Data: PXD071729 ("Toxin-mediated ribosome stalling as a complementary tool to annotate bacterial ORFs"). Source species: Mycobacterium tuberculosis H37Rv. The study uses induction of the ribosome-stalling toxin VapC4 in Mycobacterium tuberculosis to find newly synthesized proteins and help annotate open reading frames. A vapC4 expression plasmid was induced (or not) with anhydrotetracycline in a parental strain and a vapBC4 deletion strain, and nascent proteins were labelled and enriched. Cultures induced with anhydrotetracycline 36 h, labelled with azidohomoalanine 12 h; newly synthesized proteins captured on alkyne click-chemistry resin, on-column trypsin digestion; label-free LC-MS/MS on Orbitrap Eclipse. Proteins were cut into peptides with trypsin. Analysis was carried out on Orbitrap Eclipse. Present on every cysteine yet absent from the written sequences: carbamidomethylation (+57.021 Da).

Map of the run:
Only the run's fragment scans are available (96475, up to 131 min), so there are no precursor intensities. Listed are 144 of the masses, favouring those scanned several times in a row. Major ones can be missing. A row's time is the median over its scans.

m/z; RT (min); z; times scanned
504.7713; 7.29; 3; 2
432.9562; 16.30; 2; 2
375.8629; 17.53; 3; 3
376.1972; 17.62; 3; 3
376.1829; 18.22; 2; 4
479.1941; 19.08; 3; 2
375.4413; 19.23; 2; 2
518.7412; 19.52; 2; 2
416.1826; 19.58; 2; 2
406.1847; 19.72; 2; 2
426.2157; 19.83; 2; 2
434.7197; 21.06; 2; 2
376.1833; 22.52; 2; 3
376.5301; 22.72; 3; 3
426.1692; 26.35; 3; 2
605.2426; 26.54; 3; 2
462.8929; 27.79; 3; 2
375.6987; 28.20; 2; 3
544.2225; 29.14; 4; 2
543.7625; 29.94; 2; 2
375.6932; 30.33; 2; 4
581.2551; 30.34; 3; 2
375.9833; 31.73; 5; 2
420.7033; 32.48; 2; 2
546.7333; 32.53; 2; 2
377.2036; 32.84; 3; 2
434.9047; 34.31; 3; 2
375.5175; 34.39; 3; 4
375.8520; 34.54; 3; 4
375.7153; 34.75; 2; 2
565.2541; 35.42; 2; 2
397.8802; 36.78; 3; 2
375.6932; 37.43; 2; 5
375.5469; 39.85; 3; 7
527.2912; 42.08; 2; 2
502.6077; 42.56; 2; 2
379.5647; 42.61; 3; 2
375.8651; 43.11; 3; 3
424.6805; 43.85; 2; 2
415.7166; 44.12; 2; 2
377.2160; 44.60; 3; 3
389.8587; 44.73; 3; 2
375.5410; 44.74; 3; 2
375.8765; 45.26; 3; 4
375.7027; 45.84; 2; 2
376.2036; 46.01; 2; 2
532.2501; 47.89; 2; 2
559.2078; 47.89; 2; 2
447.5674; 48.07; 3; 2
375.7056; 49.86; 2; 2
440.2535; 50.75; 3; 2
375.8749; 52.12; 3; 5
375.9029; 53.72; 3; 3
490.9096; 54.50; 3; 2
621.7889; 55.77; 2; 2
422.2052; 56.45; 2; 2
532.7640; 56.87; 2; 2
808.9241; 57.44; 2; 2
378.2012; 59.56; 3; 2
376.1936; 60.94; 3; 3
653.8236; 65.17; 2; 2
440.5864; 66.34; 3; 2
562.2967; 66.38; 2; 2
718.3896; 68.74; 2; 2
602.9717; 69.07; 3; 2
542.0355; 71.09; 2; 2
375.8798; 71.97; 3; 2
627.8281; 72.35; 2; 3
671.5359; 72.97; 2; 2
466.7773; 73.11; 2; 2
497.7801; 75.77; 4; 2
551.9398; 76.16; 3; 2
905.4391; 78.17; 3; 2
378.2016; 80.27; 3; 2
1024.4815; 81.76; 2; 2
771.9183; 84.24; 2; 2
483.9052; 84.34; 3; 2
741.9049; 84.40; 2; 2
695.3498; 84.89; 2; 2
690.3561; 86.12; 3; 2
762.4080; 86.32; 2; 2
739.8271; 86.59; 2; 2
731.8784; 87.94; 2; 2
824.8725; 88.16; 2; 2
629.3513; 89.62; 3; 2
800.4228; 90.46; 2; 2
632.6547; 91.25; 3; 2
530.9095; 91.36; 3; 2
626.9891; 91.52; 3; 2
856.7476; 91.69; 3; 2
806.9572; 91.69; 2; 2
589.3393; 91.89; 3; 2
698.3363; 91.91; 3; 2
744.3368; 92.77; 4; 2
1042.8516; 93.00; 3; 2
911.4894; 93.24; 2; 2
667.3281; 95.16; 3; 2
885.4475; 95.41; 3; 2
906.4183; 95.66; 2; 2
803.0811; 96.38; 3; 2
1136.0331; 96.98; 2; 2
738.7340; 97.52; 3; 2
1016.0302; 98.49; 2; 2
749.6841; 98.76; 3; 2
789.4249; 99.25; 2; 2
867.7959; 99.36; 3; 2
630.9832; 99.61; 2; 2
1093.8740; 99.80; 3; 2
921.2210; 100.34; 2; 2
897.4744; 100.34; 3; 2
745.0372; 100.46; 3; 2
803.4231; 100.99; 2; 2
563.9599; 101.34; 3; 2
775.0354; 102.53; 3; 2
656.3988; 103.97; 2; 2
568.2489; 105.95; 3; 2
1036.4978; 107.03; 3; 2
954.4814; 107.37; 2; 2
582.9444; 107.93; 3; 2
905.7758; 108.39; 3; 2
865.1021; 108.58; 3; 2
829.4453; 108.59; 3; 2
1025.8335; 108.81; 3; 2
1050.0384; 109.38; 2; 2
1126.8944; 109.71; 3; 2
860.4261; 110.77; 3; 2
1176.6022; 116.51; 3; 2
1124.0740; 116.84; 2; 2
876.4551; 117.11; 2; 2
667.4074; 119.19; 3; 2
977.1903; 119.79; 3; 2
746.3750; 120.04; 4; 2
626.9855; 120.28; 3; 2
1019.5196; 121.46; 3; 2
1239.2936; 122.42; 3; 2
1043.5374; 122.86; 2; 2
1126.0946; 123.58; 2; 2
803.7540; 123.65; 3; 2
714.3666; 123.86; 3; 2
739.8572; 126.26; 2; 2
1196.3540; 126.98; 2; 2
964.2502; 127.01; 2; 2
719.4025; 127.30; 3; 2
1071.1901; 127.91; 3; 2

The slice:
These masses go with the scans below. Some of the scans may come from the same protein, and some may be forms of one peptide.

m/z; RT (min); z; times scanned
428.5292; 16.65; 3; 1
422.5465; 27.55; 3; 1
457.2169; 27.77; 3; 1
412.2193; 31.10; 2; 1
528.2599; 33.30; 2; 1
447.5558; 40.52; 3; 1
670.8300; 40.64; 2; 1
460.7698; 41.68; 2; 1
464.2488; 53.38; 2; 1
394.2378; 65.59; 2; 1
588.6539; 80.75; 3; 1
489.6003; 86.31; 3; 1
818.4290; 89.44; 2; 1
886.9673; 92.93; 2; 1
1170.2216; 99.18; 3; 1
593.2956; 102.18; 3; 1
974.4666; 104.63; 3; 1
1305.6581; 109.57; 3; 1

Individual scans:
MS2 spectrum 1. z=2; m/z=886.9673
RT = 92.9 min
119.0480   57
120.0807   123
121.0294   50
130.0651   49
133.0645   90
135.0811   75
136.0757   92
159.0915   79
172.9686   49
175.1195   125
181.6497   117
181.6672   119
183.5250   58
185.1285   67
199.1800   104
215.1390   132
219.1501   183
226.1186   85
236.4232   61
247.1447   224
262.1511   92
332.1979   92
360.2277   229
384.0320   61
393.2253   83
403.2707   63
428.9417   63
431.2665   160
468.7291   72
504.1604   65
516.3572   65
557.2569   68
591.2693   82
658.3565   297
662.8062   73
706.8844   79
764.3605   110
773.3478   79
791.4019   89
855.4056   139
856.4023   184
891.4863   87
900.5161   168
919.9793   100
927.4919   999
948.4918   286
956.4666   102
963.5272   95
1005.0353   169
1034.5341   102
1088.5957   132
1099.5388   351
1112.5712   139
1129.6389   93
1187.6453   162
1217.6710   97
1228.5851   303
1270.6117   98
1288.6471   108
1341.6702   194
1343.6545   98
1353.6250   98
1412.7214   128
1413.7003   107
Peptide matches: {"FVIALEGDPATPEGISR picked at isotope +1": "99%"}
From: Probable transport protein MmpL2 (mmpL2, P9WJV7)
Explained peaks:
120.0807 → F immonium
175.1195 → y1
185.1285 → int. IA
219.1501 → a2
247.1447 → b2
262.1511 → y2
360.2277 → b3
403.2707 → a4
431.2665 → b4
658.3565 → y6
927.4919 → y9
1099.5388 → y11
1228.5851 → y12
1341.6702 → y13

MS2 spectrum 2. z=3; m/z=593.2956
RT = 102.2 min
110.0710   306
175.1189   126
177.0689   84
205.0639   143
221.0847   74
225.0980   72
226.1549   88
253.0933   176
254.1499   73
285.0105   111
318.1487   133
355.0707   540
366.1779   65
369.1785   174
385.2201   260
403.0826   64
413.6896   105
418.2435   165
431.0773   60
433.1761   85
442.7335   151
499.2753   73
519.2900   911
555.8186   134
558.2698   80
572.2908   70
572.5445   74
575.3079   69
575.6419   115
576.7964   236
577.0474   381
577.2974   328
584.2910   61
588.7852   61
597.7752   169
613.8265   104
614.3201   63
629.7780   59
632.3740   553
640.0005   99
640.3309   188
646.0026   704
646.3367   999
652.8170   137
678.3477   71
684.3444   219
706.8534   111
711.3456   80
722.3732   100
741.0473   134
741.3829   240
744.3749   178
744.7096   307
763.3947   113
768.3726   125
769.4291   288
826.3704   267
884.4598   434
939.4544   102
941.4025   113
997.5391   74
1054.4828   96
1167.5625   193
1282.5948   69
Peptide matches: {"DHLADFEDFFRPIR": "60%", "anything else": "40%"}
From: Probable transport protein MmpL2 (mmpL2, P9WJV7), if the peptide is right
Explained peaks:
110.0710 → H immonium
175.1189 → y1
225.0980 → a2
253.0933 → b2
366.1779 → b3
613.8265 → y9++
706.8534 → y11++
763.3947 → y12++
Looks chimeric with: M(ox)GLDPDRGGVEDLIDHITSGVR, 4+, precursor 592.80. Ions: b2 205.0639, b3 318.1487, y4 418.2435, b4 433.1761, y5 519.2900, y6 632.3740, y7 769.4291, y8 884.4598, y9 997.5391

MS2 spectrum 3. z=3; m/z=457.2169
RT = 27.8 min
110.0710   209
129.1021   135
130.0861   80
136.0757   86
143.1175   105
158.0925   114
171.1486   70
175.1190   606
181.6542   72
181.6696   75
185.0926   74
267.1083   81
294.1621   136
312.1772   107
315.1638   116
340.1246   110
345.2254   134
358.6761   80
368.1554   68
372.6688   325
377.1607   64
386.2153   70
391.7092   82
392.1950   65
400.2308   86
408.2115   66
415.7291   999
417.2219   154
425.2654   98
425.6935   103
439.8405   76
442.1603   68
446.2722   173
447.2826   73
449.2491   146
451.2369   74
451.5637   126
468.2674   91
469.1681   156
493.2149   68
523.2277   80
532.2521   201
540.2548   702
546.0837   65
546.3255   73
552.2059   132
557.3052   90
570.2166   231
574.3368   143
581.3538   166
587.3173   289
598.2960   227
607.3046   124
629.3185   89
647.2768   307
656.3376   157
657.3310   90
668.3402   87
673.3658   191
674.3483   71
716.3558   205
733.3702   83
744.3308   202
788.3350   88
Peptide matches: {"DSHETPEQTAVR": "99%"}
From: Putative 8-oxo-dGTP diphosphatase 3 (mutT3, P9WIX9)
Explained peaks:
110.0710 → H immonium
158.0925 → y1-NH3
175.1190 → y1
340.1246 → b3
345.2254 → y3
368.1554 → int. HET
391.7092 → y7-H2O++
446.2722 → y4
451.2369 → y8++
469.1681 → b4
552.2059 → b5-H2O
557.3052 → y5-NH3
570.2166 → b5
574.3368 → y5

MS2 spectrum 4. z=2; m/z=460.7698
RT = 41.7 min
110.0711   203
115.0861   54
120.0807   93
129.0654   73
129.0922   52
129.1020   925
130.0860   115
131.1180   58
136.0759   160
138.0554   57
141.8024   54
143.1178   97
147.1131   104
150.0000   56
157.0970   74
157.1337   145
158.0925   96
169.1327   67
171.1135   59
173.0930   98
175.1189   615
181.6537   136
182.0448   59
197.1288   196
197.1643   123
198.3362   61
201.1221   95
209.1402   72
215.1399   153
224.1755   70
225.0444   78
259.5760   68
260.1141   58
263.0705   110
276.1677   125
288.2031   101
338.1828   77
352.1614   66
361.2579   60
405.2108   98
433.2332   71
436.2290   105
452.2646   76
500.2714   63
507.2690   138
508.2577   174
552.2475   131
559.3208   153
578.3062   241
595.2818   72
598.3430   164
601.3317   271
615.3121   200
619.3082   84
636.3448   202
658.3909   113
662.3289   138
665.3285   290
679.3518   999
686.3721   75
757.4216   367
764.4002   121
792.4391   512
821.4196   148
Peptide matches: {"KLTAAGFGR": "99%"}
From: Serine/threonine-protein kinase PknB (pknB, P9WI81)
Explained peaks:
120.0807 → F immonium
158.0925 → y1-NH3
175.1189 → y1
224.1755 → b2-H2O
436.2290 → y4
507.2690 → y5
578.3062 → y6
662.3289 → y7-NH3
679.3518 → y7
792.4391 → y8

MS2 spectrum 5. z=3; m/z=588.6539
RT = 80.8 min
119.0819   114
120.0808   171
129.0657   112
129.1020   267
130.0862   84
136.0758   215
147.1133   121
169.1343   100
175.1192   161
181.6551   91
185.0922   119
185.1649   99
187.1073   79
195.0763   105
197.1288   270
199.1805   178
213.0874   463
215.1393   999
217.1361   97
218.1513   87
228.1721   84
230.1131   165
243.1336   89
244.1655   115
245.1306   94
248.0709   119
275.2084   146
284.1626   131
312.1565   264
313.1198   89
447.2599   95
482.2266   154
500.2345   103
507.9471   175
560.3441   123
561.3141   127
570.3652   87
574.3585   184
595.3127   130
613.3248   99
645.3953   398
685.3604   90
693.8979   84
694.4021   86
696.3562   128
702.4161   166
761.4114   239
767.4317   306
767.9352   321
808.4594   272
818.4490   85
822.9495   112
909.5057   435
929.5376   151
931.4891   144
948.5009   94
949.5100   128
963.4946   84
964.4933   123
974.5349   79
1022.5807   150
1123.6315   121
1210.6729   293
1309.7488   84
Peptide matches: {"EIPDVSTLTYAEAVKK": "99%"}
From: Serine/threonine-protein kinase PknB (pknB, P9WI81)
Explained peaks:
129.1020 → y1-H2O
130.0862 → y1-NH3
136.0758 → Y immonium
147.1133 → y1
215.1393 → a2
243.1336 → b2
275.2084 → y2
312.1565 → int. PDV
500.2345 → int. PDVST
507.9471 → y14+++
574.3585 → y5
613.3248 → int. PDVSTL
645.3953 → y6
761.4114 → y14++
808.4594 → y7
909.5057 → y8
1022.5807 → y9
1123.6315 → y10
1210.6729 → y11
1309.7488 → y12

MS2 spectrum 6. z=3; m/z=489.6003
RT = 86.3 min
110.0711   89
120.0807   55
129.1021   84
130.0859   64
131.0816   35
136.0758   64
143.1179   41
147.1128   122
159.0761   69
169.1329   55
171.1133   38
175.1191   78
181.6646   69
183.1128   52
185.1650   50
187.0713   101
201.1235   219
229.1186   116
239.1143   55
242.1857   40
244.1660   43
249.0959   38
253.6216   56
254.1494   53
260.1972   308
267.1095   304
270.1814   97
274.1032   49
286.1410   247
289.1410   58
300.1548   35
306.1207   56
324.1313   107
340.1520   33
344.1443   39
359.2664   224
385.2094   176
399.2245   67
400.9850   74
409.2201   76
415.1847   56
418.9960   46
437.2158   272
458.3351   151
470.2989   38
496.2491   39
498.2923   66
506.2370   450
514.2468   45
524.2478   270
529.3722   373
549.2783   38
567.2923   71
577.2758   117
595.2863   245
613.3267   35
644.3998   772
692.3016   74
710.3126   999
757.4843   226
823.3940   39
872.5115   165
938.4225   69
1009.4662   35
Peptide matches: {"HEGLSADLDAVVLK": "99%"}
From: Serine/threonine-protein kinase PknB (pknB, P9WI81)
Explained peaks:
110.0711 → H immonium
129.1021 → y1-H2O
130.0859 → y1-NH3
131.0816 → int. SA-CO
143.1179 → int. GL-CO
147.1128 → y1
159.0761 → int. SA
171.1133 → int. GL
183.1128 → int. LS-H2O
187.0713 → int. EG
201.1235 → int. LS
229.1186 → int. DL
239.1143 → a2
242.1857 → y2-H2O
249.0959 → b2-H2O
253.6216 → b5-H2O++
260.1972 → y2
267.1095 → b2
270.1814 → int. AVV
274.1032 → int. SAD
286.1410 → int. DAV
289.1410 → b6-H2O++
300.1548 → int. EGL
306.1207 → b3-H2O
324.1313 → b3
344.1443 → int. DLD
359.2664 → y3
385.2094 → int. DAVV
399.2245 → int. LDAV
409.2201 → a4
415.1847 → int. ADLD
437.2158 → b4
458.3351 → y4
496.2491 → a5
506.2370 → b5-H2O
524.2478 → b5
529.3722 → y5
567.2923 → a6
577.2758 → b6-H2O
595.2863 → b6
644.3998 → y6
692.3016 → b7-H2O
710.3126 → b7
757.4843 → y7
823.3940 → b8
872.5115 → y8
938.4225 → b9
1009.4662 → b10

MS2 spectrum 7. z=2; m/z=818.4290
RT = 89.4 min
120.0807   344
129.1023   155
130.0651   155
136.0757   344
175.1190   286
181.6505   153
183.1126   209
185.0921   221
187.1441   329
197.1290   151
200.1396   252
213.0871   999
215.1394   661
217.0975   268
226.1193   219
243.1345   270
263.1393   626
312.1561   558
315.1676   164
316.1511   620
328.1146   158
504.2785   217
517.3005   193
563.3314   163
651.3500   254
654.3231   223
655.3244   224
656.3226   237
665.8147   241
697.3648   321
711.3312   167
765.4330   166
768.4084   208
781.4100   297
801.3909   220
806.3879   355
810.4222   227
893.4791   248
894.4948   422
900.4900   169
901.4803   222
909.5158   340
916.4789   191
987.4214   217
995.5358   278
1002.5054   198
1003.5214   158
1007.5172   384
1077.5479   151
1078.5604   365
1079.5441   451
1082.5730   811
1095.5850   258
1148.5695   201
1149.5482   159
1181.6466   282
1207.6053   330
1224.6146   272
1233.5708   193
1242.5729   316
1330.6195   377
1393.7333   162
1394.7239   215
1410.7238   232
Relative to scan 5, this peptide measures about 128.10 Da lighter. The peaks in common include scan 5's b2. Shifted by that mass: scan 5's y6 to 517.3005 (y5 here), y8 to 781.4100 (y7 here), y9 to 894.4948 (y8 here), y10 to 995.5358 (y9 here), y11 to 1082.5730 (y10 here).
Peptide matches: {"EIPDVSTLTYAEAVK": "99%"}
From: Serine/threonine-protein kinase PknB (pknB, P9WI81)
Explained peaks:
129.1023 → y1-H2O
136.0757 → Y immonium
215.1394 → a2
243.1345 → b2
312.1561 → int. PDV
517.3005 → y5
697.3648 → y13++
781.4100 → y7
894.4948 → y8
995.5358 → y9
1082.5730 → y10
1181.6466 → y11
1393.7333 → y13

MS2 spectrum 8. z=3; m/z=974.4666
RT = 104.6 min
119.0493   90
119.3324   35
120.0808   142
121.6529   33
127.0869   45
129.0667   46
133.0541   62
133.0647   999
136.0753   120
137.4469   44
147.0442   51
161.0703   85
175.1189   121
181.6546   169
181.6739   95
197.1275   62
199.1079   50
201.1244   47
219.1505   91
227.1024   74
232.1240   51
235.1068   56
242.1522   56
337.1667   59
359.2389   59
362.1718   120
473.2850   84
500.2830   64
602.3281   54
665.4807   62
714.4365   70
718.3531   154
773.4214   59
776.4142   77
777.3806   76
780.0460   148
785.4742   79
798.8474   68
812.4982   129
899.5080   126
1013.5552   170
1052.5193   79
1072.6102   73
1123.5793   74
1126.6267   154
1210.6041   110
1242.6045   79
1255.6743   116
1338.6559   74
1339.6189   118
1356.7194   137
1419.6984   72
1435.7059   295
Peptide matches: {"VFDAAQIDDSFYLPQSAFENPDFKR picked at isotope +1": "90%"}
From: Probable transport protein MmpL2 (mmpL2, P9WJV7)
Explained peaks:
120.0808 → F immonium
136.0753 → Y immonium
175.1189 → y1
219.1505 → a2
362.1718 → b3
718.3531 → y12++
776.4142 → y6
1052.5193 → y8
1210.6041 → y10
1338.6559 → y11
1435.7059 → y12

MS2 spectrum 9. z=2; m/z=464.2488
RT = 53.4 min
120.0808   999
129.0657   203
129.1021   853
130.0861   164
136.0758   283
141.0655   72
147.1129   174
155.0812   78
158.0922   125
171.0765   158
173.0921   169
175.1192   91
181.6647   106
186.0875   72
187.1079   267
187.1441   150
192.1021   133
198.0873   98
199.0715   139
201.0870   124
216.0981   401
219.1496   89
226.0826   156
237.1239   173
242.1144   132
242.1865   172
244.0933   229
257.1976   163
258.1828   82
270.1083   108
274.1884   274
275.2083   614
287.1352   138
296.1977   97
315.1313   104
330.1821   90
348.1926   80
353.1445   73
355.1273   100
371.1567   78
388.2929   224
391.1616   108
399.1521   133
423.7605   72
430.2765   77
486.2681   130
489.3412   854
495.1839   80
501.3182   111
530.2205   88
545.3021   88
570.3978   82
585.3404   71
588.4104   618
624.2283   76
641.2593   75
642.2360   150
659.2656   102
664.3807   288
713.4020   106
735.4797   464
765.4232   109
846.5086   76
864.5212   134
Peptide matches: {"DVQVPDVR": "90%"}
From: Serine/threonine-protein kinase PknB (pknB, P9WI81)
Explained peaks:
158.0922 → y1-NH3
175.1192 → y1
187.1079 → a2
274.1884 → y2
348.1926 → y6-H2O++
486.2681 → y4
585.3404 → y5
713.4020 → y6

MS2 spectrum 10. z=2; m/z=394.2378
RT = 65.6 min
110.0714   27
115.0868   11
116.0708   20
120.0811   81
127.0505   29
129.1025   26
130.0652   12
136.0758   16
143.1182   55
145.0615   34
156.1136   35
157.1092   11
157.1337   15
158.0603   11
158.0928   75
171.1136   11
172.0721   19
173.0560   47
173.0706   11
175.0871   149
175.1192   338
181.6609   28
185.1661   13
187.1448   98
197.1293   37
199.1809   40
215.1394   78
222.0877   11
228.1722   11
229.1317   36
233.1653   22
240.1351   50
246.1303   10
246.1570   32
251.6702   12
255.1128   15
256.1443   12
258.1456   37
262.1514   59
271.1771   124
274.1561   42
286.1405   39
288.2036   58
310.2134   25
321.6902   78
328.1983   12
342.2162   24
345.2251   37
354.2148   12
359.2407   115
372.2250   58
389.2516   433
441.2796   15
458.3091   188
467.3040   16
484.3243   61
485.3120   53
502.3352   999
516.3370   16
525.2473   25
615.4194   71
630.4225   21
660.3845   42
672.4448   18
Peptide matches: {"DGIITLR": "99%"}
From: Serine/threonine-protein kinase PknB (pknB, P9WI81)
Explained peaks:
143.1182 → int. GI-CO
145.0615 → a2
157.1092 → y1-H2O
158.0928 → y1-NH3
171.1136 → int. GI
173.0560 → b2
175.1192 → y1
187.1448 → int. IT-CO
197.1293 → int. IT-H2O
215.1394 → int. IT
251.6702 → y4++
258.1456 → a3
271.1771 → y2-NH3
286.1405 → b3
288.2036 → y2
372.2250 → y3-NH3
389.2516 → y3
484.3243 → y4-H2O
485.3120 → y4-NH3
502.3352 → y4
615.4194 → y5
672.4448 → y6

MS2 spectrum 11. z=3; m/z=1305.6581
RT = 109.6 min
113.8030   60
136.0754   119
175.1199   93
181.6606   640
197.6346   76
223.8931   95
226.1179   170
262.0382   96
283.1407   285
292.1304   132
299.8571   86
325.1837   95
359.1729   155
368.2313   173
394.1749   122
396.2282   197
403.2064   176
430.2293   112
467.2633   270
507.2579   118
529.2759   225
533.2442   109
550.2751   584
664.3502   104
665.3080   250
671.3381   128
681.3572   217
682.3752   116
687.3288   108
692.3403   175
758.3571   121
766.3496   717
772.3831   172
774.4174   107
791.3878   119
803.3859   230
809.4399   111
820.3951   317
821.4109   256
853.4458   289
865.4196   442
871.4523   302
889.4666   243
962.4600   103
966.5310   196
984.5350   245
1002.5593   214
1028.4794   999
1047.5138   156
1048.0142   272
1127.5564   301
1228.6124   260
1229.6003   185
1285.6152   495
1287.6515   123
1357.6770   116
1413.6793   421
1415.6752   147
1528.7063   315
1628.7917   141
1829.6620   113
Peptide matches: {"LATGSTGTTVLPFNGLYQPQGLAVDGAGTVYVTDFNNR": "90%"}
From: Serine/threonine-protein kinase PknD (pknD, P9WI79)
Explained peaks:
136.0754 → Y immonium
175.1199 → y1
226.1179 → int. QP
283.1407 → int. PQG
292.1304 → int. YQ
325.1837 → b4-H2O
359.1729 → int. PFN
396.2282 → int. PQGL
403.2064 → y3
430.2293 → b5
467.2633 → int. PQGLA
529.2759 → int. PFNGL
533.2442 → y4-NH3
550.2751 → y4
665.3080 → y5
671.3381 → b8-H2O
692.3403 → int. PFNGLY
766.3496 → y6
772.3831 → b9-H2O
865.4196 → y7
871.4523 → b10-H2O
889.4666 → b10
984.5350 → b11-H2O
1002.5593 → b11
1028.4794 → y8
1047.5138 → y20++
1048.0142 → y20++ iso1
1127.5564 → y9
1228.6124 → y10
1285.6152 → y11
1413.6793 → y13
1528.7063 → y14

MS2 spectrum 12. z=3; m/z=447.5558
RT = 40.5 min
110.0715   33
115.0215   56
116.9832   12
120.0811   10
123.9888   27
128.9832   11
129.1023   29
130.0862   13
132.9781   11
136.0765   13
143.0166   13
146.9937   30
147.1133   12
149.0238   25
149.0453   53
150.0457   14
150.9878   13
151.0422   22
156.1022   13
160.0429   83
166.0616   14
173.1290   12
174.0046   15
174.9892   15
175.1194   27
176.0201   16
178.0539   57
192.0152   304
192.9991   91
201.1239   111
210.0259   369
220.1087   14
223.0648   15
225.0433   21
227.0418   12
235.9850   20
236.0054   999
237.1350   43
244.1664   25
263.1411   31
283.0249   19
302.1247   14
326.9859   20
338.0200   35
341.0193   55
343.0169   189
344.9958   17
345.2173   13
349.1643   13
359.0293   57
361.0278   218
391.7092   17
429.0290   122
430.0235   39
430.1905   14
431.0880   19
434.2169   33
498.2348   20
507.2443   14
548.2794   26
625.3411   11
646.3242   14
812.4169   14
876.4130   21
Peptide matches: {"DIVHTEGPM(ox)TPK": "90%"}
From: Serine/threonine-protein kinase PknB (pknB, P9WI81)
Explained peaks:
110.0715 → H immonium
129.1023 → y1-H2O
130.0862 → y1-NH3
147.1133 → y1
201.1239 → a2
244.1664 → y2
345.2173 → y3
430.1905 → y8-NH3++
498.2348 → y9-H2O++
507.2443 → y9++
548.2794 → b5-H2O
646.3242 → y6
812.4169 → y8-CH4SO
876.4130 → y8

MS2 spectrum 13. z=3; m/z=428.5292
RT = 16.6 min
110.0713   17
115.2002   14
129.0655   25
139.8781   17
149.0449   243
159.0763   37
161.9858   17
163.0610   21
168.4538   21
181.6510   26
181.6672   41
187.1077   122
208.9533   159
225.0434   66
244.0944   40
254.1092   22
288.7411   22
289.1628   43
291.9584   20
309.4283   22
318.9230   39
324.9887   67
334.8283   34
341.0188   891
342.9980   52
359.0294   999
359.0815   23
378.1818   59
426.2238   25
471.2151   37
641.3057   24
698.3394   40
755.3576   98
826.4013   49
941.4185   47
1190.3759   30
Peptide matches: {"GADVDAGGSQHNR": "90%"}
From: Serine/threonine-protein kinase PknB (pknB, P9WI81)
Explained peaks:
110.0713 → H immonium
129.0655 → b2
244.0944 → b3
289.1628 → y2
378.1818 → y7++
426.2238 → y3
471.2151 → y9++
641.3057 → y5
698.3394 → y6
755.3576 → y7
826.4013 → y8
941.4185 → y9

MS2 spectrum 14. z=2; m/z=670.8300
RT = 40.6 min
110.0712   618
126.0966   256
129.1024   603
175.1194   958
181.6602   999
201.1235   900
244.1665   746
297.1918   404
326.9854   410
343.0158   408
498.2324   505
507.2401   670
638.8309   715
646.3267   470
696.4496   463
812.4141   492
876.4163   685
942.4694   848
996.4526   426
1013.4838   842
Same neutral mass as scan 12, in a different charge state and at about the same time. Shared peaks include that scan's y2, y6, y8 and y9++.
Peptide matches: {"DIVHTEGPM(ox)TPK": "90%"}
From: Serine/threonine-protein kinase PknB (pknB, P9WI81)
Explained peaks:
110.0712 → H immonium
129.1024 → y1-H2O
201.1235 → a2
244.1665 → y2
498.2324 → y9-H2O++
507.2401 → y9++
638.8309 → parent-CH4SO++
646.3267 → y6
812.4141 → y8-CH4SO
876.4163 → y8
996.4526 → b9
1013.4838 → y9

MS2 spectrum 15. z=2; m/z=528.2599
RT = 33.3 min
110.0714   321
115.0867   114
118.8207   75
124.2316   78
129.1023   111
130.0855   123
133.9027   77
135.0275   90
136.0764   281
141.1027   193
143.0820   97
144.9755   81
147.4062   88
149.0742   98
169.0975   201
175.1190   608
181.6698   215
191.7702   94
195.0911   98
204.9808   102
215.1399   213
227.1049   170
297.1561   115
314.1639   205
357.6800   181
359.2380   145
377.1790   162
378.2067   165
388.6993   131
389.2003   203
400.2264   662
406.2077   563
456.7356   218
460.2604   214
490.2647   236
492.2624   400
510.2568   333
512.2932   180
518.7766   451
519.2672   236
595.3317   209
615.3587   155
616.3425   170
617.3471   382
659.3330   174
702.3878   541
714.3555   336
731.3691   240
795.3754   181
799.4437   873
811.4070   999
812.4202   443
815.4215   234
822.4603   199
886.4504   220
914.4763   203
Peptide matches: {"(ac)-TTPSHLSDR": "99%"}
From: Serine/threonine-protein kinase PknB (pknB, P9WI81)
Explained peaks:
110.0714 → H immonium
175.1190 → y1
227.1049 → b2-H2O
314.1639 → y5++
357.6800 → y6++
377.1790 → y3
406.2077 → y7++
456.7356 → y8++
490.2647 → y4
714.3555 → y6
811.4070 → y7

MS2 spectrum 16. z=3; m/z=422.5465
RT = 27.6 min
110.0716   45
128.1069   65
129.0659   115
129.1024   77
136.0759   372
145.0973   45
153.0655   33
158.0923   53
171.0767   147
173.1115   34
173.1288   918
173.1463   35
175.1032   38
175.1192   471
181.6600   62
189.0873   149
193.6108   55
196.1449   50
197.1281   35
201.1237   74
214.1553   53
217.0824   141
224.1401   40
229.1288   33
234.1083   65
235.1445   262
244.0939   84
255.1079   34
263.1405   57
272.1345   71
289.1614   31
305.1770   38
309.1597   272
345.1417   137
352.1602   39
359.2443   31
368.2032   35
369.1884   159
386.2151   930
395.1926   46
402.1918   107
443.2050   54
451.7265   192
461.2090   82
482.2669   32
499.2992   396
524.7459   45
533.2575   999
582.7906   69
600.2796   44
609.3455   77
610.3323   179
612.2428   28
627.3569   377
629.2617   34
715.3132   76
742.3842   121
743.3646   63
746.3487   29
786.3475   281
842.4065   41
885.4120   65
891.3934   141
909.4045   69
Peptide matches: {"TVYVADRGNDR": "99%"}
From: Serine/threonine-protein kinase PknD (pknD, P9WI79)
Explained peaks:
136.0759 → Y immonium
158.0923 → y1-NH3
173.1288 → a2
175.1192 → y1
201.1237 → b2
235.1445 → int. VY-CO
263.1405 → int. VY
272.1345 → y2-H2O
309.1597 → y5++
402.1918 → y7++
443.2050 → y4-H2O
451.7265 → y8++
461.2090 → y4
524.7459 → y9-NH3++
533.2575 → y9++
582.7906 → y10++
600.2796 → y5-NH3
715.3132 → y6-NH3
786.3475 → y7-NH3
885.4120 → y8-NH3
Looks chimeric with: TDQLPNR, 2+, precursor 422.22. Ions: b2 217.0824, y2 289.1614, b3 345.1417, y3 386.2151, y4 499.2992, y5 627.3569, y6 742.3842

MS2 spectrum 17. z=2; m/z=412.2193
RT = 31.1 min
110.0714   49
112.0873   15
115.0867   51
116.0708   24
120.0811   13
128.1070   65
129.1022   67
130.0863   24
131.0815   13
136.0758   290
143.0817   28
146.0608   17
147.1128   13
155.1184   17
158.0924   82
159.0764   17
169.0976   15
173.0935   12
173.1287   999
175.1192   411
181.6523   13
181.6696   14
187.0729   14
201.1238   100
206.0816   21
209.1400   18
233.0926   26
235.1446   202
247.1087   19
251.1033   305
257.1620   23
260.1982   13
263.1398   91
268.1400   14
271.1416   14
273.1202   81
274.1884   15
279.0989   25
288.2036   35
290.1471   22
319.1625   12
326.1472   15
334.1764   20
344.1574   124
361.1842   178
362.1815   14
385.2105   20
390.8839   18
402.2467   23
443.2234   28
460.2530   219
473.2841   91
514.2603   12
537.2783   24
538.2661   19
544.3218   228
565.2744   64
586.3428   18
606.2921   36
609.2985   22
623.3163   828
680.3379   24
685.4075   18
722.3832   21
Peptide matches: {"TVYVADR": "99%"}
From: Serine/threonine-protein kinase PknD (pknD, P9WI79)
Explained peaks:
112.0873 → R-NH3 immonium
136.0758 → Y immonium
158.0924 → y1-NH3
159.0764 → int. AD-CO
173.1287 → a2
175.1192 → y1
187.0729 → int. AD
201.1238 → b2
235.1446 → int. VY-CO
263.1398 → int. VY
273.1202 → y2-NH3
290.1471 → y2
334.1764 → int. YVA
344.1574 → y3-NH3
361.1842 → y3
443.2234 → y4-NH3
460.2530 → y4
606.2921 → y5-NH3
623.3163 → y5
722.3832 → y6

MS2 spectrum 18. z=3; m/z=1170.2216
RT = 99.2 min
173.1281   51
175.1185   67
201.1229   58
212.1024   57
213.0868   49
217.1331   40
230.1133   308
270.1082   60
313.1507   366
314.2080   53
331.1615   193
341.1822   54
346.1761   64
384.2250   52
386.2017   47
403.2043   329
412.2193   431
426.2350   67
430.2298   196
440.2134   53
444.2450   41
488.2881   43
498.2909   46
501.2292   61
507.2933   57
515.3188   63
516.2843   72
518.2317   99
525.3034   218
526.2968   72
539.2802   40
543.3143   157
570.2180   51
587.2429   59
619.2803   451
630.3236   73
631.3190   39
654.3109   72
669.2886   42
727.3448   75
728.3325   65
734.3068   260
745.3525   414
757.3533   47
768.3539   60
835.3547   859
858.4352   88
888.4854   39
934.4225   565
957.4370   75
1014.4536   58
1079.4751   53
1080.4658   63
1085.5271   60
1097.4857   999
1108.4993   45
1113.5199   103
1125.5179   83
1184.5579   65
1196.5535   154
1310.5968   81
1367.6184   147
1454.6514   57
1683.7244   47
Peptide matches: {"TQTVLPFTGLNDPDGVAVDNSGNVYVTDTDNNR": "99%"}
From: Serine/threonine-protein kinase PknD (pknD, P9WI79)
Explained peaks:
173.1281 → int. TV-CO
175.1185 → y1
201.1229 → int. TV
212.1024 → b2-H2O
213.0868 → b2-NH3
230.1133 → b2
270.1082 → int. PDG
313.1507 → b3-H2O
314.2080 → int. TVL
331.1615 → b3
346.1761 → int. PFT
386.2017 → int. TGLN
403.2043 → y3
412.2193 → b4-H2O
430.2298 → b4
440.2134 → int. LNDP
515.3188 → a5
516.2843 → int. PFTGL
518.2317 → y4
525.3034 → b5-H2O
539.2802 → int. PDGVAV
543.3143 → b5
619.2803 → y5
630.3236 → int. PFTGLN
734.3068 → y6
835.3547 → y7
888.4854 → b8
934.4225 → y8
1079.4751 → y9-H2O
1080.4658 → y9-NH3
1097.4857 → y9
1196.5535 → y10
1310.5968 → y11
1367.6184 → y12
1454.6514 → y13
1683.7244 → y15

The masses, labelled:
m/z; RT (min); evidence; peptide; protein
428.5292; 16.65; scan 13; GADVDAGGSQHNR; pknB
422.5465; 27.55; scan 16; TVYVADRGNDR; pknD
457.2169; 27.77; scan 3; DSHETPEQTAVR; mutT3
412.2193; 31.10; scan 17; TVYVADR; pknD
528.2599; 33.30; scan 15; (ac)-TTPSHLSDR; pknB
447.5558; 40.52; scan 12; DIVHTEGPM(ox)TPK; pknB
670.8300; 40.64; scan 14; DIVHTEGPM(ox)TPK; pknB
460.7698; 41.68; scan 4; KLTAAGFGR; pknB
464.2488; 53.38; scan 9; DVQVPDVR; pknB
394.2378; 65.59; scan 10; DGIITLR; pknB
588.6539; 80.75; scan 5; EIPDVSTLTYAEAVKK; pknB
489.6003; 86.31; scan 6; HEGLSADLDAVVLK; pknB
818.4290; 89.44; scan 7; EIPDVSTLTYAEAVK; pknB
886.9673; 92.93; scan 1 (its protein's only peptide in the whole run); FVIALEGDPATPEGISR picked at isotope +1; mmpL2 (rests on one peptide)
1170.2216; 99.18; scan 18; TQTVLPFTGLNDPDGVAVDNSGNVYVTDTDNNR; pknD
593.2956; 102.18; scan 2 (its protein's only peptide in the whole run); DHLADFEDFFRPIR (uncertain); mmpL2, if the peptide is right (rests on one peptide)
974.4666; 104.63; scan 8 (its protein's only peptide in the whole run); VFDAAQIDDSFYLPQSAFENPDFKR picked at isotope +1; mmpL2 (rests on one peptide)
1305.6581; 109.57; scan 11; LATGSTGTTVLPFNGLYQPQGLAVDGAGTVYVTDFNNR; pknD

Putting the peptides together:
- Scans 1 and 8: 2 peptides of Probable transport protein MmpL2 (mmpL2, P9WJV7). These scans cover residues 668-692 and 707-723 of its 968 residues. Scan 2 may belong here too.
- Scans 4, 5, 6, 7, 9, 10, 12, 13, 14 and 15: 9 peptides of Serine/threonine-protein kinase PknB (pknB, P9WI81). These scans cover residues 2-10, 102-113, 240-253, 359-366, 428-451, 590-602 and 617-623 of its 626 residues.
- Scans 11, 16, 17 and 18: 4 peptides of Serine/threonine-protein kinase PknD (pknD, P9WI79). These scans cover residues 453-490, 542-574 and 648-658 of its 664 residues.